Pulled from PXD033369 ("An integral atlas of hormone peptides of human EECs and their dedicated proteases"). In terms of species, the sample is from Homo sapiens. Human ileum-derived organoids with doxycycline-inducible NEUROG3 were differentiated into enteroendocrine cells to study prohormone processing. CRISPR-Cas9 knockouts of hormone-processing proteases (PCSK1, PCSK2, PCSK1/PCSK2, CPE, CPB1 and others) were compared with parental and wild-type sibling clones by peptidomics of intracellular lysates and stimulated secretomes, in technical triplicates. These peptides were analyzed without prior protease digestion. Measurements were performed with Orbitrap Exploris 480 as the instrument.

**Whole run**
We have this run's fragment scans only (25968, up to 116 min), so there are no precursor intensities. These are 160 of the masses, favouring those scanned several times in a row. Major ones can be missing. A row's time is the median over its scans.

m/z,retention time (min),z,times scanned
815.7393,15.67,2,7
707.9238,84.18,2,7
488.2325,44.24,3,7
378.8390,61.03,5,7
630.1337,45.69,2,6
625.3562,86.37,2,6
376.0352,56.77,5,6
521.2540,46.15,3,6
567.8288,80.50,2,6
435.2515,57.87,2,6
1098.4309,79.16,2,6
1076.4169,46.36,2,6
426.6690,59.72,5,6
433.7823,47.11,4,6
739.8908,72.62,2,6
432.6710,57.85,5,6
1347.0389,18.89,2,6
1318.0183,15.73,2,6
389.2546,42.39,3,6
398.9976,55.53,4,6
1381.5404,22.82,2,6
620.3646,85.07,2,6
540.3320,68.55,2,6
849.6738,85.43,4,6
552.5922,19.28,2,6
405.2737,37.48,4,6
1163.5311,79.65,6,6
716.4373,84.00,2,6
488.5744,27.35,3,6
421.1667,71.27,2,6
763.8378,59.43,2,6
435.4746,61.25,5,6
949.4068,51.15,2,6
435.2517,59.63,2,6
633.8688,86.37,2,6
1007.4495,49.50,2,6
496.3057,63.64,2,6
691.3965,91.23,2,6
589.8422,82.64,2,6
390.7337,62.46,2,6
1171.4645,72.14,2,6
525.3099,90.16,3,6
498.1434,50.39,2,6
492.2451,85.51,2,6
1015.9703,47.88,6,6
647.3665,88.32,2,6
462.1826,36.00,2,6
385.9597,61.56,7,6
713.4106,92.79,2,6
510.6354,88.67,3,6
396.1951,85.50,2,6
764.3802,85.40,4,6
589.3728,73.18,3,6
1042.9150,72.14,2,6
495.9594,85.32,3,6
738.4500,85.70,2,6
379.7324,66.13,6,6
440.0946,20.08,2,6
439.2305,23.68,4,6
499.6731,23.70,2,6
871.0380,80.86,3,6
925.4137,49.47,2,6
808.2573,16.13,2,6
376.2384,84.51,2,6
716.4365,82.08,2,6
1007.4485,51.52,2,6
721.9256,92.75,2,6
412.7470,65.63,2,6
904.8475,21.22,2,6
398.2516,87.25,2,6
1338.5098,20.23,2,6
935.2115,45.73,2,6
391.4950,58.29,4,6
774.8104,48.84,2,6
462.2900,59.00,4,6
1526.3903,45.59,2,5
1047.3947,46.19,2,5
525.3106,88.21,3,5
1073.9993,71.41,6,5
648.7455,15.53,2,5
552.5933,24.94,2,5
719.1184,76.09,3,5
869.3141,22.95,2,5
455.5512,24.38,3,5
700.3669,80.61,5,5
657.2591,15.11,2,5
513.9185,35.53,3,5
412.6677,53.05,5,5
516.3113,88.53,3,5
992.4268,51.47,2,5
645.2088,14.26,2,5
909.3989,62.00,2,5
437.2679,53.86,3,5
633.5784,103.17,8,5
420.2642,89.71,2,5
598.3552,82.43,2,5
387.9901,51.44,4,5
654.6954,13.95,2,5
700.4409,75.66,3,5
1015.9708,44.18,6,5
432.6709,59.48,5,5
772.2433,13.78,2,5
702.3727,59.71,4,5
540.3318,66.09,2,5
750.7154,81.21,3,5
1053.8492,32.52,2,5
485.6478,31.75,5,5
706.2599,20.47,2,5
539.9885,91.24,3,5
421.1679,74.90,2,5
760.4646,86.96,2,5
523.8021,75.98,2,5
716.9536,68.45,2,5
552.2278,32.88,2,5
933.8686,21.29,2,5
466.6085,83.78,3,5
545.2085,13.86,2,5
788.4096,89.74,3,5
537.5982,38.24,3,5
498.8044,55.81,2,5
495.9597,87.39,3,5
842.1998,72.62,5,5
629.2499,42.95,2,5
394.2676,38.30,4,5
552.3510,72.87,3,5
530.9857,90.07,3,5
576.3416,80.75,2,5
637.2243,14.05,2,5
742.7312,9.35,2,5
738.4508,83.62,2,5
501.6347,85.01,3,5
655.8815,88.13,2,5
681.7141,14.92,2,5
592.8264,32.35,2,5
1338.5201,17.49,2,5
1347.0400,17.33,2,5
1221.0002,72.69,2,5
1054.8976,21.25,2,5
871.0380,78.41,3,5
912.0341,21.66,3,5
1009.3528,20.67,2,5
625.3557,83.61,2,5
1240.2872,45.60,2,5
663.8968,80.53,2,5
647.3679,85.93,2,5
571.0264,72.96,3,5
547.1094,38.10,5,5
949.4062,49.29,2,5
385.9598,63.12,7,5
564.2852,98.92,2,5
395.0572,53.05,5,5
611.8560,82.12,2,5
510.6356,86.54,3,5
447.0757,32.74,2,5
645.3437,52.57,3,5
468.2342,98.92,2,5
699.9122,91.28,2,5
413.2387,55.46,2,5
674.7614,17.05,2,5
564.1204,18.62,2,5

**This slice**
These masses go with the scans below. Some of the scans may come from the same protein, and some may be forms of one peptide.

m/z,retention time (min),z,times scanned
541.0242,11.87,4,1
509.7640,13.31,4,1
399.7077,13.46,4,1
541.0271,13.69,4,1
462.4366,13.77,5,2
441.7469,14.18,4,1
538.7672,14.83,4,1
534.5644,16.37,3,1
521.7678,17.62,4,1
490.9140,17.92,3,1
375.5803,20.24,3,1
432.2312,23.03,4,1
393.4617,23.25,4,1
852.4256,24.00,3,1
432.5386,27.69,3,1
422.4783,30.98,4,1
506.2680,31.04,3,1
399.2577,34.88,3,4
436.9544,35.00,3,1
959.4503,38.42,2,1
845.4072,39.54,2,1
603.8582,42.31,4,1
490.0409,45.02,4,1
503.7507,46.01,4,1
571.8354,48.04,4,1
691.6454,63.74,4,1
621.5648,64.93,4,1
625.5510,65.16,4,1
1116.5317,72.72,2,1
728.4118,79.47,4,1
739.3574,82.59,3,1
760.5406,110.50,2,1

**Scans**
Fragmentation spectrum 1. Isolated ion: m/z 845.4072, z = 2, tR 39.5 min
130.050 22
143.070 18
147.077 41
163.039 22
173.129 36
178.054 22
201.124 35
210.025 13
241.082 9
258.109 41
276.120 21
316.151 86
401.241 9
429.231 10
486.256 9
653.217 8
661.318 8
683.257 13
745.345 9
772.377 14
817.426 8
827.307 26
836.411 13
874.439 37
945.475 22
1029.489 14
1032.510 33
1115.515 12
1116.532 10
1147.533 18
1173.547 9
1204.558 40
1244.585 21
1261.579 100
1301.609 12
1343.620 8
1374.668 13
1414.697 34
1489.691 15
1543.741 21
Candidate: SLDLGGDSAGRSGAGLEQ
Certainty: 99%
Interpreted peaks: 1261.579 y14; 316.151 b3; 147.077 y1; 258.109 y2-H2O; 1204.558 y13; 874.439 y9; 173.129 a2; 201.124 b2; 1414.697 b16; 1032.510 y11; 130.050 y1-NH3; 945.475 y10; 1244.585 b14; 276.120 y2; 1543.741 b17; 1147.533 y12; 1489.691 y16; 1029.489 b11; 772.377 b17^2; 1374.668 y15; 836.411 parent-H2O^2; 1301.609 b15; 429.231 b4; 1116.532 b12; 486.256 b5; 745.345 b8; 1173.547 b13; 401.241 a4; 817.426 y8; 661.318 y7

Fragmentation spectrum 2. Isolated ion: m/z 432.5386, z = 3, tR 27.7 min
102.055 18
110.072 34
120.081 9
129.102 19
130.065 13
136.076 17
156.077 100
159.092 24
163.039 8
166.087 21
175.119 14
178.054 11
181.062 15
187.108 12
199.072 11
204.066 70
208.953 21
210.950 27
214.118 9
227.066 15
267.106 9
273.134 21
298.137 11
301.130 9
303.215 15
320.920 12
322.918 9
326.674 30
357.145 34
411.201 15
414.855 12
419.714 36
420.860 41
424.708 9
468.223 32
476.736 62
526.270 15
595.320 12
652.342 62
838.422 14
Candidate: EDVNWGYEKR
Certainty: 99%
Interpreted peaks: 476.736 y7^2; 652.342 y5; 419.714 y6^2; 468.223 y7-NH3^2; 326.674 y5^2; 159.092 immonium W; 273.134 internal-NW-CO; 102.055 a1; 136.076 immonium Y; 303.215 y2; 526.270 y8^2; 411.201 y6-NH3^2; 227.066 b2-H2O; 175.119 y1; 838.422 y6; 595.320 y4; 214.118 internal-VN; 301.130 internal-NW

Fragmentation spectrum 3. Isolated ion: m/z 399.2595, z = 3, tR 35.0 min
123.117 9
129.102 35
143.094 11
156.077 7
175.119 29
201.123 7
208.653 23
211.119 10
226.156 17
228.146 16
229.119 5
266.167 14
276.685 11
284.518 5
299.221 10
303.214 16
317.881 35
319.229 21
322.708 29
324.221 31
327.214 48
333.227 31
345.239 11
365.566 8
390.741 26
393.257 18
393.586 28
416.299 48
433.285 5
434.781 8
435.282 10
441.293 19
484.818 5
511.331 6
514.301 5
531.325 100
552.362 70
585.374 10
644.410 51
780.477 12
Candidate: ARVPKLDLKR
Certainty: 99%
Interpreted peaks: 531.325 y4; 552.362 b5; 644.410 y5; 416.299 y3; 327.214 b3; 333.227 b6^2; 324.221 b6-H2O^2; 322.708 y5^2; 175.119 y1; 393.586 parent-NH3^3; 390.741 b7^2; 208.653 y3^2; 393.257 parent-H2O^3; 226.156 internal-PK; 228.146 b2; 303.214 y2; 266.167 y4^2; 780.477 b7; 276.685 b5^2; 435.282 y7^2; 211.119 b2-NH3; 299.221 a3; 201.123 internal-LD-CO; 511.331 b9^2; 229.119 internal-LD; 484.818 y8^2; 514.301 y4-NH3

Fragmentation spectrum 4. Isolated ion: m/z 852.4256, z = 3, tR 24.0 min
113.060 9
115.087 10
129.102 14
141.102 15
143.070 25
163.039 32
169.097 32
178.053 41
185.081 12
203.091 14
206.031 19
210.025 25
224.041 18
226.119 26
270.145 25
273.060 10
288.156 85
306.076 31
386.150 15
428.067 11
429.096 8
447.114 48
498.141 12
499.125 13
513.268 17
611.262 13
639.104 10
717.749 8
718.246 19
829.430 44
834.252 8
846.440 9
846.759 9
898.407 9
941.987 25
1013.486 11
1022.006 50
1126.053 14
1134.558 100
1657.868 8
Candidate: TLKTSQGLETQQRADPQC[Carbamidomethyl]PQPAT
Certainty: 60%
Interpreted peaks: 1134.558 b20^2; 288.156 y3; 1022.006 b18^2; 829.430 b15^2; 169.097 internal-PA; 226.119 internal-PQ; 270.145 y3-H2O; 941.987 b17^2; 513.268 y5; 141.102 internal-PA-CO; 386.150 internal-PQC[Carbamidomethyl]; 1126.053 b20-NH3^2; 611.262 internal-PQC[Carbamidomethyl]PQ; 1013.486 b18-NH3^2; 898.407 y8; 1657.868 b15

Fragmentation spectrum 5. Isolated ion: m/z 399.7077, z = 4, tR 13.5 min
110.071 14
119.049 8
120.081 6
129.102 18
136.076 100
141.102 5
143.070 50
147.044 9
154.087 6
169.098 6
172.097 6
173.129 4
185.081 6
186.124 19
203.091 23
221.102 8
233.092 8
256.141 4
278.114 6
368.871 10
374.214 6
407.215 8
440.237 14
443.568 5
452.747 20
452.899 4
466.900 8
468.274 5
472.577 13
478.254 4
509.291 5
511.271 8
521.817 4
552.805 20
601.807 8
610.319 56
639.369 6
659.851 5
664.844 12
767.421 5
Candidate: YNVDSLHQKHQRA
Certainty: 99%
Interpreted peaks: 136.076 immonium Y; 610.319 y10^2; 452.747 y7^2; 552.805 y9^2; 110.071 immonium H; 440.237 y11^3; 368.871 y9^3; 407.215 y10^3; 601.807 y10-NH3^2; 511.271 y4; 374.214 y3; 278.114 b2; 639.369 y5; 767.421 y6; 509.291 y8^2; 659.851 y11^2; 478.254 y12^3; 256.141 y4^2

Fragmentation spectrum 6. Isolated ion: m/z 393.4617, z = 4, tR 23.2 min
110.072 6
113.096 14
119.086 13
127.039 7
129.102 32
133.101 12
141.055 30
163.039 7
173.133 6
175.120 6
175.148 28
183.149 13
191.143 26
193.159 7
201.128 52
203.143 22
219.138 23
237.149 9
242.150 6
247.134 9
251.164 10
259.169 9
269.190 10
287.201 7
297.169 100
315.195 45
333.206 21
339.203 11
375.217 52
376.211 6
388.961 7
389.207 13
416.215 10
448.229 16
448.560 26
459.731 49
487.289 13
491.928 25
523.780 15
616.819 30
Candidate: PLQWKSSHFERR
Certainty: 99%
Interpreted peaks: 459.731 y7^2; 616.819 y9^2; 491.928 y11^3; 523.780 y8^2; 183.149 a2; 389.207 parent-NH3^4; 339.203 b3; 416.215 y6^2; 388.961 parent-H2O^4; 175.120 y1; 110.072 immonium H

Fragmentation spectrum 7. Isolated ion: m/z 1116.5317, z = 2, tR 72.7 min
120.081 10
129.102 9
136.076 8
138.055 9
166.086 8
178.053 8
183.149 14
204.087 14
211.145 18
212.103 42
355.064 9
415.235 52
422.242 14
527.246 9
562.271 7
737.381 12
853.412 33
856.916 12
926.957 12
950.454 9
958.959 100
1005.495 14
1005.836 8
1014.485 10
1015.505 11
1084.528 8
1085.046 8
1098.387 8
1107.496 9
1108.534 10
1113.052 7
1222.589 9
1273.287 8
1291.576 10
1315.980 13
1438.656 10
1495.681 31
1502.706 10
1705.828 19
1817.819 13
Candidate: SDIPNPIGSENSEKTTM[Oxidation]PLW
Certainty: 99%
Interpreted peaks: 958.959 y17^2; 415.235 y3; 212.103 internal-PN; 853.412 y15^2; 1495.681 y13; 1705.828 y15; 211.145 internal-IP; 422.242 internal-IPNP; 183.149 internal-IP-CO; 1005.495 b19-H2O^2; 1817.819 b17; 926.957 y17-CH4SO^2; 737.381 b7; 1015.505 y18^2; 1438.656 y12; 1108.534 y9; 1014.485 b19^2; 1107.496 b11-NH3; 950.454 y17-NH3^2; 1222.589 y10; 527.246 b5; 1084.528 parent-CH4SO^2; 562.271 y4

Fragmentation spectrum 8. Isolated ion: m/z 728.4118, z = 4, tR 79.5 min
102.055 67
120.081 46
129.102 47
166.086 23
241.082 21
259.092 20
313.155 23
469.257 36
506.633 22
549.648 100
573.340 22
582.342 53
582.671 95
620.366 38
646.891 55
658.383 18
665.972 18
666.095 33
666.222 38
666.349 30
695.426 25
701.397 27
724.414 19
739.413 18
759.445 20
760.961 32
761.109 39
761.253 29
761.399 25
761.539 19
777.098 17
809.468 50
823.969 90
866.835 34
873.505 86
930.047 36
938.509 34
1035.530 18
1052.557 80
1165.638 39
Candidate: RPKHPIKHQGLPQEVLNENLLRFF
Certainty: 99%
Interpreted peaks: 549.648 b14^3; 582.671 b15^3; 823.969 b14^2; 873.505 b15^2; 1052.557 y8; 102.055 immonium E; 646.891 b11^2; 582.342 y4; 809.468 y6; 120.081 immonium F; 1165.638 y9; 620.366 b16^3; 469.257 y3; 930.047 b16^2; 938.509 y7; 866.835 b22^3; 701.397 b18^3; 695.426 y5; 166.086 y1; 313.155 y2; 506.633 b13^3; 759.445 b13^2; 1035.530 y8-NH3; 739.413 b19^3; 658.383 b17^3; 777.098 b20^3

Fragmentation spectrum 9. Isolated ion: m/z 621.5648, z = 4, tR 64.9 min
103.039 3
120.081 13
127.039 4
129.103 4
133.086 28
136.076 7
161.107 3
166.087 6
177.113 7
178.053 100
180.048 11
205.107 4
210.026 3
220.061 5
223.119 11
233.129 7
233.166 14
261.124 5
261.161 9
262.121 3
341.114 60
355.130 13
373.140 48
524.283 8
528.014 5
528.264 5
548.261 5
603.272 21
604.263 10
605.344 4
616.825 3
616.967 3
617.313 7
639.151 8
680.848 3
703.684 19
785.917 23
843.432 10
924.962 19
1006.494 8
Candidate: LFNPYYDPLQWKSSHFERR
Certainty: 90%
Interpreted peaks: 785.917 y12^2; 703.684 y16^3; 924.962 y14^2; 233.166 a2; 120.081 immonium F; 843.432 y13^2; 261.161 b2; 524.283 y12^3; 1006.494 y15^2; 136.076 immonium Y; 617.313 parent-NH3^4; 528.264 y16^4 isotope; 528.014 y16^4; 616.825 y9^2; 680.848 y10^2

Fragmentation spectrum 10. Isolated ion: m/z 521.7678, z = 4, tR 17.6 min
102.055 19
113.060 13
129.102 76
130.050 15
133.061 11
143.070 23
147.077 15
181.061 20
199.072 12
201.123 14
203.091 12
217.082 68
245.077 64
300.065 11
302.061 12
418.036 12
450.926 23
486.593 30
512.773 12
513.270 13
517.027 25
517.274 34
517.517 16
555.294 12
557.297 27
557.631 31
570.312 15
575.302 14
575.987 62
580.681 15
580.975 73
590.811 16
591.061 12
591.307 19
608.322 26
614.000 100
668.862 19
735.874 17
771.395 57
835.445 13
Candidate: DEVAKAQQLREEQQRQQ
Certainty: 90%
Interpreted peaks: 614.000 y15^3; 580.975 y14^3; 217.082 a2; 245.077 b2; 771.395 y12^2; 557.631 y13^3 isotope; 557.297 y13^3; 102.055 immonium E; 735.874 y11^2; 517.517 parent-NH3^4; 147.077 y1; 570.312 b10^2; 130.050 y1-NH3; 835.445 y13^2

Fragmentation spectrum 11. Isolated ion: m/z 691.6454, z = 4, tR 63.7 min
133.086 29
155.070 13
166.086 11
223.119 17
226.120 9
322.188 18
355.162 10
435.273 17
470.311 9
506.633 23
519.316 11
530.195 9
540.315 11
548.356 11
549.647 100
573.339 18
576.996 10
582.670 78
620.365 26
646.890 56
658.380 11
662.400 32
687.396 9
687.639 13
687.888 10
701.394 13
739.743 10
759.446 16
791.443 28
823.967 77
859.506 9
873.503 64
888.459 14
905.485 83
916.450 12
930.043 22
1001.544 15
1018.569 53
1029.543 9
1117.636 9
Compared with scan 8, this peptide measures about 147.07 Da lighter. Recurring here: scan 8's b14^3, b15^2, b15^3, b16^2, b16^3, b17^3, b18^3 and y1. Shifted by that mass: that scan's y3 to 322.188 (y2 here), y4 to 435.273 (y3 here), y5 to 548.356 (y4 here), y6 to 662.400 (y5 here), y7 to 791.443 (y6 here).
Candidate: RPKHPIKHQGLPQEVLNENLLRF
Certainty: 99%
Interpreted peaks: 549.647 b14^3; 905.485 y7; 582.670 b15^3; 823.967 b14^2; 873.503 b15^2; 646.890 b11^2; 1018.569 y8; 662.400 y5; 791.443 y6; 620.365 b16^3; 506.633 b13^3; 930.043 b16^2; 322.188 y2; 435.273 y3; 759.446 b13^2; 1001.544 y8-NH3; 888.459 y7-NH3; 701.394 b18^3; 658.380 b17^3; 519.316 b4; 548.356 y4; 166.086 y1; 355.162 internal-PQE; 1117.636 y9; 226.120 internal-PQ

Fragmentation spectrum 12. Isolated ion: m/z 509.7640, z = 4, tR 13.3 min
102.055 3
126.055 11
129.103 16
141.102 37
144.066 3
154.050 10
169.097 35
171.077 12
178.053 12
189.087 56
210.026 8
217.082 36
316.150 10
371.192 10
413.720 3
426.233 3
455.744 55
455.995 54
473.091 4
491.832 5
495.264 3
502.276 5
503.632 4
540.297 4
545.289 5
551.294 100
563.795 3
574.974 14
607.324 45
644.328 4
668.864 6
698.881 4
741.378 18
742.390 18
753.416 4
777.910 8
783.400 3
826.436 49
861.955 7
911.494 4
Candidate: SEPAPASAAKQEKPAEKPAE
Certainty: 99%
Interpreted peaks: 551.294 y16^3; 189.087 a2; 455.744 y18^4; 455.995 y18^4 isotope; 826.436 y16^2; 607.324 y18^3; 141.102 internal-PA-CO; 217.082 b2; 169.097 internal-PA; 742.390 y14^2; 741.378 y7; 574.974 y17^3; 371.192 y7^2; 316.150 y3; 777.910 y15^2; 861.955 y17^2; 698.881 y13^2; 644.328 y6; 102.055 immonium E; 426.233 y4-H2O; 495.264 y14^3; 563.795 y10^2

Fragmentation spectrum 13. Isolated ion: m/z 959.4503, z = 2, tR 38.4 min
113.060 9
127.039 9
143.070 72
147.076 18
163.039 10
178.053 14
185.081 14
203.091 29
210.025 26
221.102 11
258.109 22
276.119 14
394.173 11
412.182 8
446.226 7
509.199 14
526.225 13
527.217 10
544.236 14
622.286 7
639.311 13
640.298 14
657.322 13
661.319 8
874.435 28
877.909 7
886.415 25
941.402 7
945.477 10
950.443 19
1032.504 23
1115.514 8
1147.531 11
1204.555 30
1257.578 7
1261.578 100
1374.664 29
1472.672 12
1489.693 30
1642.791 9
Against scan 1, the neutral mass is about 228.09 Da heavier. Recurring here: that scan's y9, y10, y11, y12, y13, y14, y15 and y16. Shifted by that mass: that scan's b3 to 544.236 (b6 here), b4 to 657.322 (b7 here), b11 to 1257.578 (b14 here), b14 to 1472.672 (b17 here), b16 to 1642.791 (b19 here).
Candidate: GNGSLDLGGDSAGRSGAGLEQ
Certainty: 99%
Interpreted peaks: 1261.578 y14; 1204.555 y13; 1489.693 y16; 1374.664 y15; 874.435 y9; 886.415 b20^2; 1032.504 y11; 258.109 y2-H2O; 950.443 parent-H2O^2; 147.076 y1; 276.119 y2; 640.298 b7-NH3; 544.236 b6; 657.322 b7; 526.225 b6-H2O; 639.311 b7-H2O; 1472.672 b17; 1147.531 y12; 945.477 y10; 1642.791 b19; 412.182 b5-NH3; 661.319 y7; 1257.578 b14; 446.226 y4; 877.909 b20-NH3^2; 622.286 y14-H2O^2

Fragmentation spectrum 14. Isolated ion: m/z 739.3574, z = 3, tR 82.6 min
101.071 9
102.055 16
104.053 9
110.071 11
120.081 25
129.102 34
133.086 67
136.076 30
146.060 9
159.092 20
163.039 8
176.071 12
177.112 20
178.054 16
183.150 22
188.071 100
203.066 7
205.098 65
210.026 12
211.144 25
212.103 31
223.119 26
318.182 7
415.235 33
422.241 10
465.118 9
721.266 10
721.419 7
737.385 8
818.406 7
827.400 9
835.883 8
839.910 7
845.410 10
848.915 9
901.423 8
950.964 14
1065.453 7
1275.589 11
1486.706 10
Relative to scan 7, this peptide measures about 16.00 Da lighter. Shared peaks include scan 7's b7 and y3. Moved by the same mass, divided by the ion's charge: scan 7's y15^2 to 845.410, y17^2 to 950.964.
Candidate: SDIPNPIGSENSEKTTMPLW
Certainty: 90%
Interpreted peaks: 205.098 y1; 415.235 y3; 159.092 immonium W; 102.055 immonium E; 950.964 y17^2; 845.410 y15^2; 422.241 internal-IPNP; 827.400 b16-NH3^2; 104.053 immonium M; 901.423 b17^2; 737.385 b7; 203.066 b2; 318.182 y2

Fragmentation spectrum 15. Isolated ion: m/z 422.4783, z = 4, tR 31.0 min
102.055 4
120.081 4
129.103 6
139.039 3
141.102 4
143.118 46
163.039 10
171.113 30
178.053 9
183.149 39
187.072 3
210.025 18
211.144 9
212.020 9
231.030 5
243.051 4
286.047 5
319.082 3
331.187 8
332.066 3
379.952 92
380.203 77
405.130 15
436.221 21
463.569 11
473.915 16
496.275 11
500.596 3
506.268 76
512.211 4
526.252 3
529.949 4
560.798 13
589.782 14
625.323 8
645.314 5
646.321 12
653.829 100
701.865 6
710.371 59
Candidate: VAPLGEEFREGARQK
Certainty: 99%
Interpreted peaks: 653.829 y11^2; 379.952 y13^4; 380.203 y13^4 isotope; 506.268 y13^3; 710.371 y12^2; 143.118 a2; 183.149 internal-PL-CO; 171.113 b2; 436.221 y11^3; 473.915 y12^3; 560.798 y9^2; 496.275 y8^2; 211.144 internal-PL; 625.323 y10^2; 331.187 y8^3; 701.865 y12-NH3^2; 129.103 y1-H2O; 645.314 y11-NH3^2; 529.949 y14^3; 102.055 immonium E; 120.081 immonium F; 526.252 internal-PLGEE; 187.072 internal-GE

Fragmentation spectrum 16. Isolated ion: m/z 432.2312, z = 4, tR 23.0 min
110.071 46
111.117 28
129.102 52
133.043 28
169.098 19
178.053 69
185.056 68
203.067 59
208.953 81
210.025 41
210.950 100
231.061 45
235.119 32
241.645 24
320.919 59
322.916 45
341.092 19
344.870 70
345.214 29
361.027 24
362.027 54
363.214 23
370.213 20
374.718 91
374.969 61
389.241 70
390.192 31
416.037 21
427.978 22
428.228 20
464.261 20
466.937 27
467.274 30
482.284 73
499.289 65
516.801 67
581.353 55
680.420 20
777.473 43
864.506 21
Candidate: DDPHKTPASPVVHIRG
Certainty: 99%
Interpreted peaks: 374.718 y14^4; 482.284 y4; 344.870 y10^3; 389.241 y7^2; 516.801 y10^2; 499.289 y14^3; 374.969 y14^4 isotope; 203.067 a2; 581.353 y5; 110.071 immonium H; 231.061 b2; 777.473 y7; 467.274 y13^3 isotope; 466.937 y13^3; 241.645 y4^2; 363.214 internal-PHK; 427.978 parent-NH3^4; 864.506 y8; 428.228 parent-NH3^4 isotope; 464.261 internal-PHKT; 680.420 y6

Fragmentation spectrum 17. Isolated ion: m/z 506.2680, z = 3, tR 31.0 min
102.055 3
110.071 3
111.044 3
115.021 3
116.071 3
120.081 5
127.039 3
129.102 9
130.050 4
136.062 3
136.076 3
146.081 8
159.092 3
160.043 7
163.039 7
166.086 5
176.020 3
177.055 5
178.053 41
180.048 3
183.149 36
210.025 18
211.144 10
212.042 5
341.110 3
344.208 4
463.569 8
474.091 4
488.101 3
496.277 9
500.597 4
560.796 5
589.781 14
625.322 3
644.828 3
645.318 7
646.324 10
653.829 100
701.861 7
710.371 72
Against scan 15, the neutral mass is about 170.10 Da lighter. Recurring here: that scan's y8^2, y9^2, y10^2, y11^2 and y12^2.
Candidate: PLGEEFREGARQK
Certainty: 90%
Interpreted peaks: 653.829 y11^2; 710.371 y12^2; 183.149 a2; 211.144 b2; 496.277 y8^2; 129.102 y1-H2O; 645.318 y11-NH3^2; 701.861 y12-NH3^2; 120.081 immonium F; 560.796 y9^2; 500.597 parent-NH3^3; 625.322 y10^2; 644.828 y11-H2O^2; 102.055 immonium E

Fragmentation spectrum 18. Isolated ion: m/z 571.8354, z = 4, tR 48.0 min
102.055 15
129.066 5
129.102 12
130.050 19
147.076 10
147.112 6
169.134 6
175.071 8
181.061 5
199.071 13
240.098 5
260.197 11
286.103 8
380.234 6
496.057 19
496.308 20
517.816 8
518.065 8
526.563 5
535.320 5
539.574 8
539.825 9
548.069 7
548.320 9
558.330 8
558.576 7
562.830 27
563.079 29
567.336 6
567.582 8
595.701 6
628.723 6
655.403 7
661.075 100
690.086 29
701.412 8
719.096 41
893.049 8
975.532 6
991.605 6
Candidate: [Acetyl]-SSSPVNVKKLKVSELKEELK
Certainty: 90%
Interpreted peaks: 661.075 y17^3; 719.096 y19^3; 690.086 y18^3; 496.308 y17^4 isotope; 496.057 y17^4; 130.050 b1; 102.055 a1; 199.071 b2-H2O; 129.102 y1-H2O; 260.197 y2; 147.076 internal-SS-CO; 539.825 y19^4 isotope; 286.103 b3-H2O; 893.049 y15^2; 175.071 internal-SS; 539.574 y19^4; 518.065 y18^4 isotope; 567.582 parent-NH3^4; 517.816 y18^4; 567.336 parent-H2O^4; 147.112 y1; 975.532 y8; 380.234 y6^2; 595.701 y15^3; 628.723 y16^3

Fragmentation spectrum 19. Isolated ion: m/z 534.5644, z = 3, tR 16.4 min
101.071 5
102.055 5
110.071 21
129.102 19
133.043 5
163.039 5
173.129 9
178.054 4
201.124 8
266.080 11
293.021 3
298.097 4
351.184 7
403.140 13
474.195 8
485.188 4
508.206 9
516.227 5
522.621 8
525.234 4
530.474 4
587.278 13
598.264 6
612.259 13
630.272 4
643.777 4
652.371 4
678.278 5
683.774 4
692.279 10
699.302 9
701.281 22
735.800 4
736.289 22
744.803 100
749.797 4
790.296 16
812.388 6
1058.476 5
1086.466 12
Candidate: ISDRDPQC[Carbamidomethyl]NLHC[Carbamidomethyl]S
Certainty: 99%
Interpreted peaks: 744.803 y12^2; 701.281 y11^2; 736.289 y12-NH3^2; 110.071 immonium H; 790.296 y6; 403.140 y3; 587.278 b5; 612.259 y5-H2O; 1086.466 b9; 266.080 y2; 692.279 y11-H2O^2; 173.129 a2; 508.206 y8^2; 201.124 b2; 474.195 internal-SDRD; 812.388 b7; 133.043 immonium C(cam); 101.071 immonium Q; 516.227 y4; 1058.476 a9; 643.777 y10^2; 735.800 y12-H2O^2; 298.097 internal-HC[Carbamidomethyl]; 630.272 y5

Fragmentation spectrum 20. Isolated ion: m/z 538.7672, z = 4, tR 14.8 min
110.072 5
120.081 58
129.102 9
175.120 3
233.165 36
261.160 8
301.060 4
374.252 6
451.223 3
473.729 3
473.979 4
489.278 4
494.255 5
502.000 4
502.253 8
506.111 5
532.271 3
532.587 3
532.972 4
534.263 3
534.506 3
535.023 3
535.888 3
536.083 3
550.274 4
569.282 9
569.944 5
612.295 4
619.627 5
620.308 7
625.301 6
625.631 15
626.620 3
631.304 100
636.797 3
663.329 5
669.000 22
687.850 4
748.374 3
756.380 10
Candidate: FLGEGHHRVQENQMDKAR
Certainty: 99%
Interpreted peaks: 631.304 y16^3; 120.081 immonium F; 233.165 a2; 669.000 y17^3; 756.380 y12^2; 569.282 y14^3; 261.160 b2; 502.253 y17^4 isotope; 374.252 y3; 110.072 immonium H; 489.278 y4; 550.274 y13^3; 612.295 y15^3; 502.000 y17^4; 473.979 y16^4 isotope; 687.850 y11^2; 473.729 y16^4; 534.263 parent-H2O^4; 748.374 y6; 175.120 y1; 534.506 parent-NH3^4

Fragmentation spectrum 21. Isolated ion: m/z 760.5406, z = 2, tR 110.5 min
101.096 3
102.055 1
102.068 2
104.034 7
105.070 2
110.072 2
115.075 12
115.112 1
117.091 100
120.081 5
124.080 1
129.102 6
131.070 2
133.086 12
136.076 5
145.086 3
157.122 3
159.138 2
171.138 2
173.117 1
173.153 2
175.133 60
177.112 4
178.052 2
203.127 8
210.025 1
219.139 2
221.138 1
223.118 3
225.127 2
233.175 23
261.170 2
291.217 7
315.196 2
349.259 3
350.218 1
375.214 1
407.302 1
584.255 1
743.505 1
Candidate: none found

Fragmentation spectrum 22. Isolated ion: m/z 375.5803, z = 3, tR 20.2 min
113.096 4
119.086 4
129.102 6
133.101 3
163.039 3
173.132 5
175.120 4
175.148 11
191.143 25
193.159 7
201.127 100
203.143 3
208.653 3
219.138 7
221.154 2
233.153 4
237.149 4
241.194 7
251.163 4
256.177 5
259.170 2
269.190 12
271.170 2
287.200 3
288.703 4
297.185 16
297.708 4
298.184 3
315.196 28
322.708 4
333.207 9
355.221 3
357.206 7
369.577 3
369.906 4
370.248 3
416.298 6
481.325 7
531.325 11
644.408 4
Against scan 3, the neutral mass is about 71.04 Da lighter. The peaks in common include that scan's y1, y3, y3^2, y4, y5 and y5^2. Shifted by that mass, divided by the ion's charge: that scan's b3 to 256.177 (b2 here), b5 to 481.325 (b4 here), b6^2 to 297.708 (b5^2 here), b7^2 to 355.221 (b6^2 here).
Candidate: RVPKLDLKR
Certainty: 99%
Interpreted peaks: 531.325 y4; 481.325 b4; 416.298 y3; 256.177 b2; 288.703 b5-H2O^2; 644.408 y5; 297.708 b5^2; 175.120 y1; 322.708 y5^2; 369.906 parent-NH3^3; 369.577 parent-H2O^3; 355.221 b6^2; 208.653 y3^2

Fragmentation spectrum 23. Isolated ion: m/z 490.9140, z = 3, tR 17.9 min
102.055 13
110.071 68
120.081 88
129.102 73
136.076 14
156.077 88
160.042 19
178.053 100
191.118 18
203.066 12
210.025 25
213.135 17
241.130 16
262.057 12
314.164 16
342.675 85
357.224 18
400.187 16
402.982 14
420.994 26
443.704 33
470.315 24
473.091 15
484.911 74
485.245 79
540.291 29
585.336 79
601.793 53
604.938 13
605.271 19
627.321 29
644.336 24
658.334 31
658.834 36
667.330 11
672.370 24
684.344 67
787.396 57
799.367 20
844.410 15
Candidate: TRVLDSDGSDRLH
Certainty: 99%
Interpreted peaks: 156.077 y1; 342.675 y6^2; 585.336 b5; 485.245 parent-NH3^3; 484.911 parent-H2O^3; 110.071 immonium H; 684.344 y6; 787.396 b7; 601.793 b11^2; 658.834 b12^2 isotope; 443.704 y8^2; 658.334 b12^2; 540.291 y4; 627.321 y5; 470.315 b4; 672.370 b6; 799.367 y7; 357.224 b3; 213.135 y3^2; 314.164 y5^2; 400.187 y7^2; 241.130 b2-NH3; 844.410 b8; 203.066 internal-DS

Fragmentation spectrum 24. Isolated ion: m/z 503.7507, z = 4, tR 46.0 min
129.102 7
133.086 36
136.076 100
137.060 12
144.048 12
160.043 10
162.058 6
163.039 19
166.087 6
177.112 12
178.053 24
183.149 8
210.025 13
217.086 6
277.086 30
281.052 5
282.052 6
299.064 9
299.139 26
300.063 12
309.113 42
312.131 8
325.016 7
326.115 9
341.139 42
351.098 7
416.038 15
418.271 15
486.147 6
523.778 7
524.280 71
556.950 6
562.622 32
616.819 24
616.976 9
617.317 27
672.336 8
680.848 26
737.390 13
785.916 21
Compared with scan 9, this peptide measures about 471.26 Da lighter. Recurring here: that scan's y9^2, y10^2, y12^2 and y12^3.
Candidate: YYDPLQWKSSHFERR
Certainty: 99%
Interpreted peaks: 136.076 immonium Y; 524.280 y12^3; 562.622 y13^3; 617.317 y9^2 isotope; 680.848 y10^2; 299.139 a2; 616.819 y9^2; 785.916 y12^2; 737.390 y11^2; 616.976 y14^3; 672.336 y10-NH3^2; 312.131 internal-SSH; 523.778 y8^2

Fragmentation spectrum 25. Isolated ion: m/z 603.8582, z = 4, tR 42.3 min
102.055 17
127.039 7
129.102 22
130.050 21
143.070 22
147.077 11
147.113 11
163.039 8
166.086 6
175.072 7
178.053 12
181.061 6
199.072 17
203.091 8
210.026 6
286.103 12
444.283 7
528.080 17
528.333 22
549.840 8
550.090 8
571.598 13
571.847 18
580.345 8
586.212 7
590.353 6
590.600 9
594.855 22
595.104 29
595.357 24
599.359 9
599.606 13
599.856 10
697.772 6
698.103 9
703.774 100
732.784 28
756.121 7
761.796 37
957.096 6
Relative to scan 18, the neutral mass is about 128.09 Da heavier. Recurring here: scan 18's b1 and y1. Moved by the same mass, divided by the ion's charge: scan 18's y6^2 to 444.283 (y7^2 here), y15^2 to 957.096 (y16^2 here), y17^3 to 703.774 (y18^3 here), y17^4 to 528.080 (y18^4 here), y18^3 to 732.784 (y19^3 here).
Candidate: [Acetyl]-SSSPVNVKKLKVSELKEELKK
Certainty: 90%
Interpreted peaks: 703.774 y18^3; 761.796 y20^3; 732.784 y19^3; 129.102 y1-H2O; 528.333 y18^4 isotope; 130.050 b1; 571.847 y20^4 isotope; 528.080 y18^4; 199.072 b2-H2O; 102.055 a1; 571.598 y20^4; 599.606 parent-NH3^4; 286.103 b3-H2O; 147.113 y1; 147.077 internal-SS-CO; 599.856 parent-NH3^4 isotope; 599.359 parent-H2O^4; 550.090 y19^4 isotope; 549.840 y19^4; 175.072 internal-SS; 444.283 y7^2; 957.096 y16^2

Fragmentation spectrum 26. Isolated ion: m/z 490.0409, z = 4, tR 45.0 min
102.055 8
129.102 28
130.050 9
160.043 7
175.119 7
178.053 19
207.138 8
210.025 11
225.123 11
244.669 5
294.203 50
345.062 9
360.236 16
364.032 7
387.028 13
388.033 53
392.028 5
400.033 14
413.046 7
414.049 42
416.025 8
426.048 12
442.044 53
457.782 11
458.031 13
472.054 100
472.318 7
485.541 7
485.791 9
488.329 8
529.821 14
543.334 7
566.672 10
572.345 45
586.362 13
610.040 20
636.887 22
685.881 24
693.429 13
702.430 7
Candidate: [Acetyl]-SLSNKLTLDKLDVKGKR
Certainty: 99%
Interpreted peaks: 294.203 y5^2; 572.345 y15^3; 685.881 b12^2; 636.887 y11^2; 610.040 y16^3; 360.236 y3; 529.821 y9^2; 693.429 y12^2; 458.031 y16^4 isotope; 586.362 y10^2; 457.782 y16^4; 225.123 b2-H2O; 130.050 b1; 485.791 parent-H2O^4 isotope; 488.329 y4; 102.055 a1; 485.541 parent-H2O^4; 175.119 y1; 543.334 y14^3; 702.430 y6; 244.669 y4^2

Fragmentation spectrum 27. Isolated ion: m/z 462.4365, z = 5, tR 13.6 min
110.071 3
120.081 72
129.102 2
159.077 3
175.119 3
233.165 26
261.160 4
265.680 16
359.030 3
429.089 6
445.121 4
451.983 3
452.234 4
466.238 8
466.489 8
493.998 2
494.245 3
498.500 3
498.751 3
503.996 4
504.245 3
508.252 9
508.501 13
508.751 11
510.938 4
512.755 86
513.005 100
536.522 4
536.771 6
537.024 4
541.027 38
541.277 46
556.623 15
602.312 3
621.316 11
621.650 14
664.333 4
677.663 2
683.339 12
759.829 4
Relative to scan 20, the neutral mass is about 156.11 Da heavier. The peaks in common include that scan's b2 and y1. Moved by the same mass, divided by the ion's charge: scan 20's y13^3 to 602.312 (y14^3 here), y14^3 to 621.316 (y15^3 here), y15^3 to 664.333 (y16^3 here), y16^3 to 683.339 (y17^3 here).
Candidate: FLGEGHHRVQENQMDKARR
Certainty: 90%
Interpreted peaks: 120.081 immonium F; 233.165 a2; 265.680 y4^2; 556.623 y13^3; 621.650 y15^3 isotope; 683.339 y17^3; 621.316 y15^3; 261.160 b2; 510.938 y12^3; 664.333 y16^3; 504.245 b5; 175.119 y1; 602.312 y14^3; 110.071 immonium H

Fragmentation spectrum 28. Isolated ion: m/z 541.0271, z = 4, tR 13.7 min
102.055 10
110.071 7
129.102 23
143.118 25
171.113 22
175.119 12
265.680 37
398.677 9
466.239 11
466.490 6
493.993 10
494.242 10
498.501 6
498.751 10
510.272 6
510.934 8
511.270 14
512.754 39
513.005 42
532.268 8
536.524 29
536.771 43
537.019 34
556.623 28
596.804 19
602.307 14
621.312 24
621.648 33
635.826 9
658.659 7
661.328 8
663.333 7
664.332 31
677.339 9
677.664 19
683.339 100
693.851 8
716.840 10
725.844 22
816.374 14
Relative to scan 27, this peptide measures about 147.07 Da lighter. Recurring here: that scan's y1, y4^2, y12^3, y13^3, y14^3, y15^3, y16^3 and y17^3.
Candidate: LGEGHHRVQENQMDKARR
Certainty: 90%
Interpreted peaks: 683.339 y17^3; 536.771 parent-NH3^4; 513.005 y17^4 isotope; 512.754 y17^4; 265.680 y4^2; 537.019 parent-NH3^4 isotope; 621.648 y15^3 isotope; 664.332 y16^3; 536.524 parent-H2O^4; 556.623 y13^3; 143.118 a2; 621.312 y15^3; 171.113 b2; 602.307 y14^3; 816.374 b14^2; 511.270 y12^3 isotope; 175.119 y1; 466.239 a5; 102.055 immonium E; 498.751 y16^4 isotope; 494.242 b5; 510.934 y12^3; 110.071 immonium H; 498.501 y16^4

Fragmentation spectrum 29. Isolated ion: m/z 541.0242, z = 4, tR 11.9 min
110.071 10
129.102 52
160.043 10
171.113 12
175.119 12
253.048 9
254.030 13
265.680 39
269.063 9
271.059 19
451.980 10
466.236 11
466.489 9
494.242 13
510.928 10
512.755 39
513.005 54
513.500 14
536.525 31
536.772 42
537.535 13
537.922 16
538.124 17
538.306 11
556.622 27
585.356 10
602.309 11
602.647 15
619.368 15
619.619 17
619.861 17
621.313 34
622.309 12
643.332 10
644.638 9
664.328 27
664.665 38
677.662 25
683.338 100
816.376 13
Same precursor as scan 28, but 2 min earlier. Shared peaks include scan 28's y1, y4^2, y13^3, y14^3, y15^3, y16^3, y17^3 and y17^4.
Candidate: LGEGHHRVQENQMDKARR
Certainty: 90%
Interpreted peaks: 683.338 y17^3; 513.005 y17^4 isotope; 536.772 parent-NH3^4; 265.680 y4^2; 512.755 y17^4; 664.665 y16^3 isotope; 621.313 y15^3; 536.525 parent-H2O^4; 664.328 y16^3; 556.622 y13^3; 602.647 y14^3 isotope; 816.376 b14^2; 171.113 b2; 175.119 y1; 466.236 y15^4; 602.309 y14^3; 110.071 immonium H; 466.489 y15^4 isotope

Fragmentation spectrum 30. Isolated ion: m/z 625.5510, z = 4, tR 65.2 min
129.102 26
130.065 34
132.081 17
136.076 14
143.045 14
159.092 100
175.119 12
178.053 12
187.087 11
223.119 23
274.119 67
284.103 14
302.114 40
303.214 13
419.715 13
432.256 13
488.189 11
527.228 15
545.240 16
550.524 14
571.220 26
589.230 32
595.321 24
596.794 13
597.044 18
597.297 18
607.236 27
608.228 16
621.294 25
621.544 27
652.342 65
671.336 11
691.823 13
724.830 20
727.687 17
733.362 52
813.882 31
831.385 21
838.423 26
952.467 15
Compared with scan 2, this peptide measures about 1203.58 Da heavier. Shared peaks include that scan's y1, y2, y4, y5, y6 and y6^2.
Candidate: DWWEKKPFSEDVNWGYEKR
Certainty: 99%
Interpreted peaks: 159.092 immonium W; 274.119 a2; 652.342 y5; 733.362 y17^3; 302.114 b2; 813.882 y13^2; 621.544 parent-NH3^4 isotope; 838.423 y6; 621.294 parent-NH3^4; 595.321 y4; 831.385 b13^2; 724.830 b11^2; 597.297 y18^4 2nd isotope; 597.044 y18^4 isotope; 952.467 y7; 136.076 immonium Y; 284.103 b2-H2O; 691.823 y11^2; 432.256 y3; 419.715 y6^2; 596.794 y18^4; 303.214 y2; 175.119 y1; 671.336 y16^3; 488.189 b3

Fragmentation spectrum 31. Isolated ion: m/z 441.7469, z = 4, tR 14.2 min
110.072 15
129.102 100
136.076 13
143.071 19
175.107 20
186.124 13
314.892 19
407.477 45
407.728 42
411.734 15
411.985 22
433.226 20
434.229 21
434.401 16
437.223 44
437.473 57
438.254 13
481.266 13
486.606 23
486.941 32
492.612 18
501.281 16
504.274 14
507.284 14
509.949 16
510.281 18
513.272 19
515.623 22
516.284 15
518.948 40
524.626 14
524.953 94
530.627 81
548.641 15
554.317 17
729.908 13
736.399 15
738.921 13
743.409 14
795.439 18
Candidate: KNVIKEKYGKDATNVG
Certainty: 60%
Interpreted peaks: 530.627 b14^3; 437.223 y12^3; 175.107 y2; 492.612 b13^3; 795.439 b14^2; 729.908 b13-NH3^2; 136.076 immonium Y

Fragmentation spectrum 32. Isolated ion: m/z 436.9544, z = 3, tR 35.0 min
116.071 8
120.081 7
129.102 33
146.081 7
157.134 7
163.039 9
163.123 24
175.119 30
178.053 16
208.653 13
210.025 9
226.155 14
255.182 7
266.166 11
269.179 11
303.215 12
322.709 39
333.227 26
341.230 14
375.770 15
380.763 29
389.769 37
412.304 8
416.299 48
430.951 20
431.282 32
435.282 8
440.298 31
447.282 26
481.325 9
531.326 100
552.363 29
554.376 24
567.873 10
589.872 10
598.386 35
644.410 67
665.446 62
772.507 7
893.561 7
Against scan 3, the neutral mass is about 113.08 Da heavier. The peaks in common include scan 3's y2, y3, y3^2, y4, y4^2, y5, y5^2 and y7^2. Shifted by that mass, divided by the ion's charge: scan 3's b2 to 341.230 (b3 here), b3 to 440.298 (b4 here), b5 to 665.446 (b6 here), b5^2 to 333.227 (b6^2 here), b6^2 to 389.769 (b7^2 here).
Candidate: LARVPKLDLKR
Certainty: 99%
Interpreted peaks: 531.326 y4; 644.410 y5; 665.446 b6; 416.299 y3; 322.709 y5^2; 389.769 b7^2; 598.386 y10^2; 431.282 parent-NH3^3; 440.298 b4; 175.119 y1; 380.763 b7-H2O^2; 333.227 b6^2; 447.282 b8^2; 430.951 parent-H2O^3; 226.155 internal-PK; 341.230 b3; 208.653 y3^2; 303.215 y2; 266.166 y4^2; 269.179 b5^2; 589.872 y10-NH3^2; 567.873 b10^2; 481.325 internal-RVPK; 435.282 y7^2; 412.304 a4; 772.507 y6; 157.134 a2; 893.561 b8

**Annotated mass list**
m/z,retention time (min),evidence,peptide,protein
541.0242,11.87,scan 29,LGEGHHRVQENQMDKARR,CHGB
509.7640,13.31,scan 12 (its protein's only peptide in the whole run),SEPAPASAAKQEKPAEKPAE,RAD23B (rests on one peptide)
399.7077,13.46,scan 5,YNVDSLHQKHQRA,ADAM10
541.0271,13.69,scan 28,LGEGHHRVQENQMDKARR,CHGB
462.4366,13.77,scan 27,FLGEGHHRVQENQMDKARR,CHGB
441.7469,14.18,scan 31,KNVIKEKYGKDATNVG (uncertain),"ENO1, if the peptide is right"
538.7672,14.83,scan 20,FLGEGHHRVQENQMDKAR,CHGB
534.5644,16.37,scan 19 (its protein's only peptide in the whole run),ISDRDPQC[Carbamidomethyl]NLHC[Carbamidomethyl]S,SMOC1 (rests on one peptide)
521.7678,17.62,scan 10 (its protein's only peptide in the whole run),DEVAKAQQLREEQQRQQ,PLEC (rests on one peptide)
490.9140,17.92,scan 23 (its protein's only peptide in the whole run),TRVLDSDGSDRLH,BAIAP2 (rests on one peptide)
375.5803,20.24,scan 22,RVPKLDLKR,CHGB
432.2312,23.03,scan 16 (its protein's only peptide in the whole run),DDPHKTPASPVVHIRG,HNRNPL (rests on one peptide)
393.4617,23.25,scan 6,PLQWKSSHFERR,CHGB
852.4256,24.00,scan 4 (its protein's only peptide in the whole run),TLKTSQGLETQQRADPQC[Carbamidomethyl]PQPAT (uncertain),"C3 of Bos taurus, a contaminant, if the peptide is right (rests on one peptide)"
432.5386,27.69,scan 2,EDVNWGYEKR,CHGB
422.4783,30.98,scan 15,VAPLGEEFREGARQK,"APOA1 of Bos taurus, a contaminant"
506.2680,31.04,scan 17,PLGEEFREGARQK,"APOA1 of Bos taurus, a contaminant"
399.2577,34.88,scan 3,ARVPKLDLKR,CHGB
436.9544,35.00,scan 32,LARVPKLDLKR,CHGB
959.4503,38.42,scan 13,GNGSLDLGGDSAGRSGAGLEQ,HNRNPU
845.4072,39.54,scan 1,SLDLGGDSAGRSGAGLEQ,HNRNPU
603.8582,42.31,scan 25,[Acetyl]-SSSPVNVKKLKVSELKEELKK,HNRNPU
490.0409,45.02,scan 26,[Acetyl]-SLSNKLTLDKLDVKGKR,PGK1
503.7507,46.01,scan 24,YYDPLQWKSSHFERR,CHGB
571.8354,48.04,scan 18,[Acetyl]-SSSPVNVKKLKVSELKEELK,HNRNPU
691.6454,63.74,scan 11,RPKHPIKHQGLPQEVLNENLLRF,"CSN1S1 of Bos taurus, a contaminant"
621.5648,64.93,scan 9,LFNPYYDPLQWKSSHFERR,CHGB
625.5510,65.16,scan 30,DWWEKKPFSEDVNWGYEKR,CHGB
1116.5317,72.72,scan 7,SDIPNPIGSENSEKTTM[Oxidation]PLW,"CSN1S1 of Bos taurus, a contaminant"
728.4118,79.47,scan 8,RPKHPIKHQGLPQEVLNENLLRFF,"CSN1S1 of Bos taurus, a contaminant"
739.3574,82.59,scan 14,SDIPNPIGSENSEKTTMPLW,"CSN1S1 of Bos taurus, a contaminant"
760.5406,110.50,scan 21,unknown,-

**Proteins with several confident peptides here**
- Scans 1, 13, 18 and 25: 4 peptides of Heterogeneous nuclear ribonucleoprotein U (HNRNPU, Q00839). These scans cover residues 2-22 and 56-76 of its 825 residues.
- Scans 2, 3, 6, 9, 20, 22, 24, 27, 28, 29, 30 and 32: 11 peptides of Secretogranin-1 (CHGB, P05060). These scans cover residues 440-458, 521-539, 569-587 and 589-599 of its 677 residues.
- Scans 7, 8, 11 and 14: 3 peptides of Alpha-S1-casein (CSN1S1, P02662, Bos taurus), a common contaminant. These scans cover residues 16-39 and 195-214 of its 214 residues.
- Scans 15 and 17: 2 peptides of Apolipoprotein A-I (APOA1, P15497, Bos taurus), a common contaminant. These scans cover residues 142-156 of its 265 residues.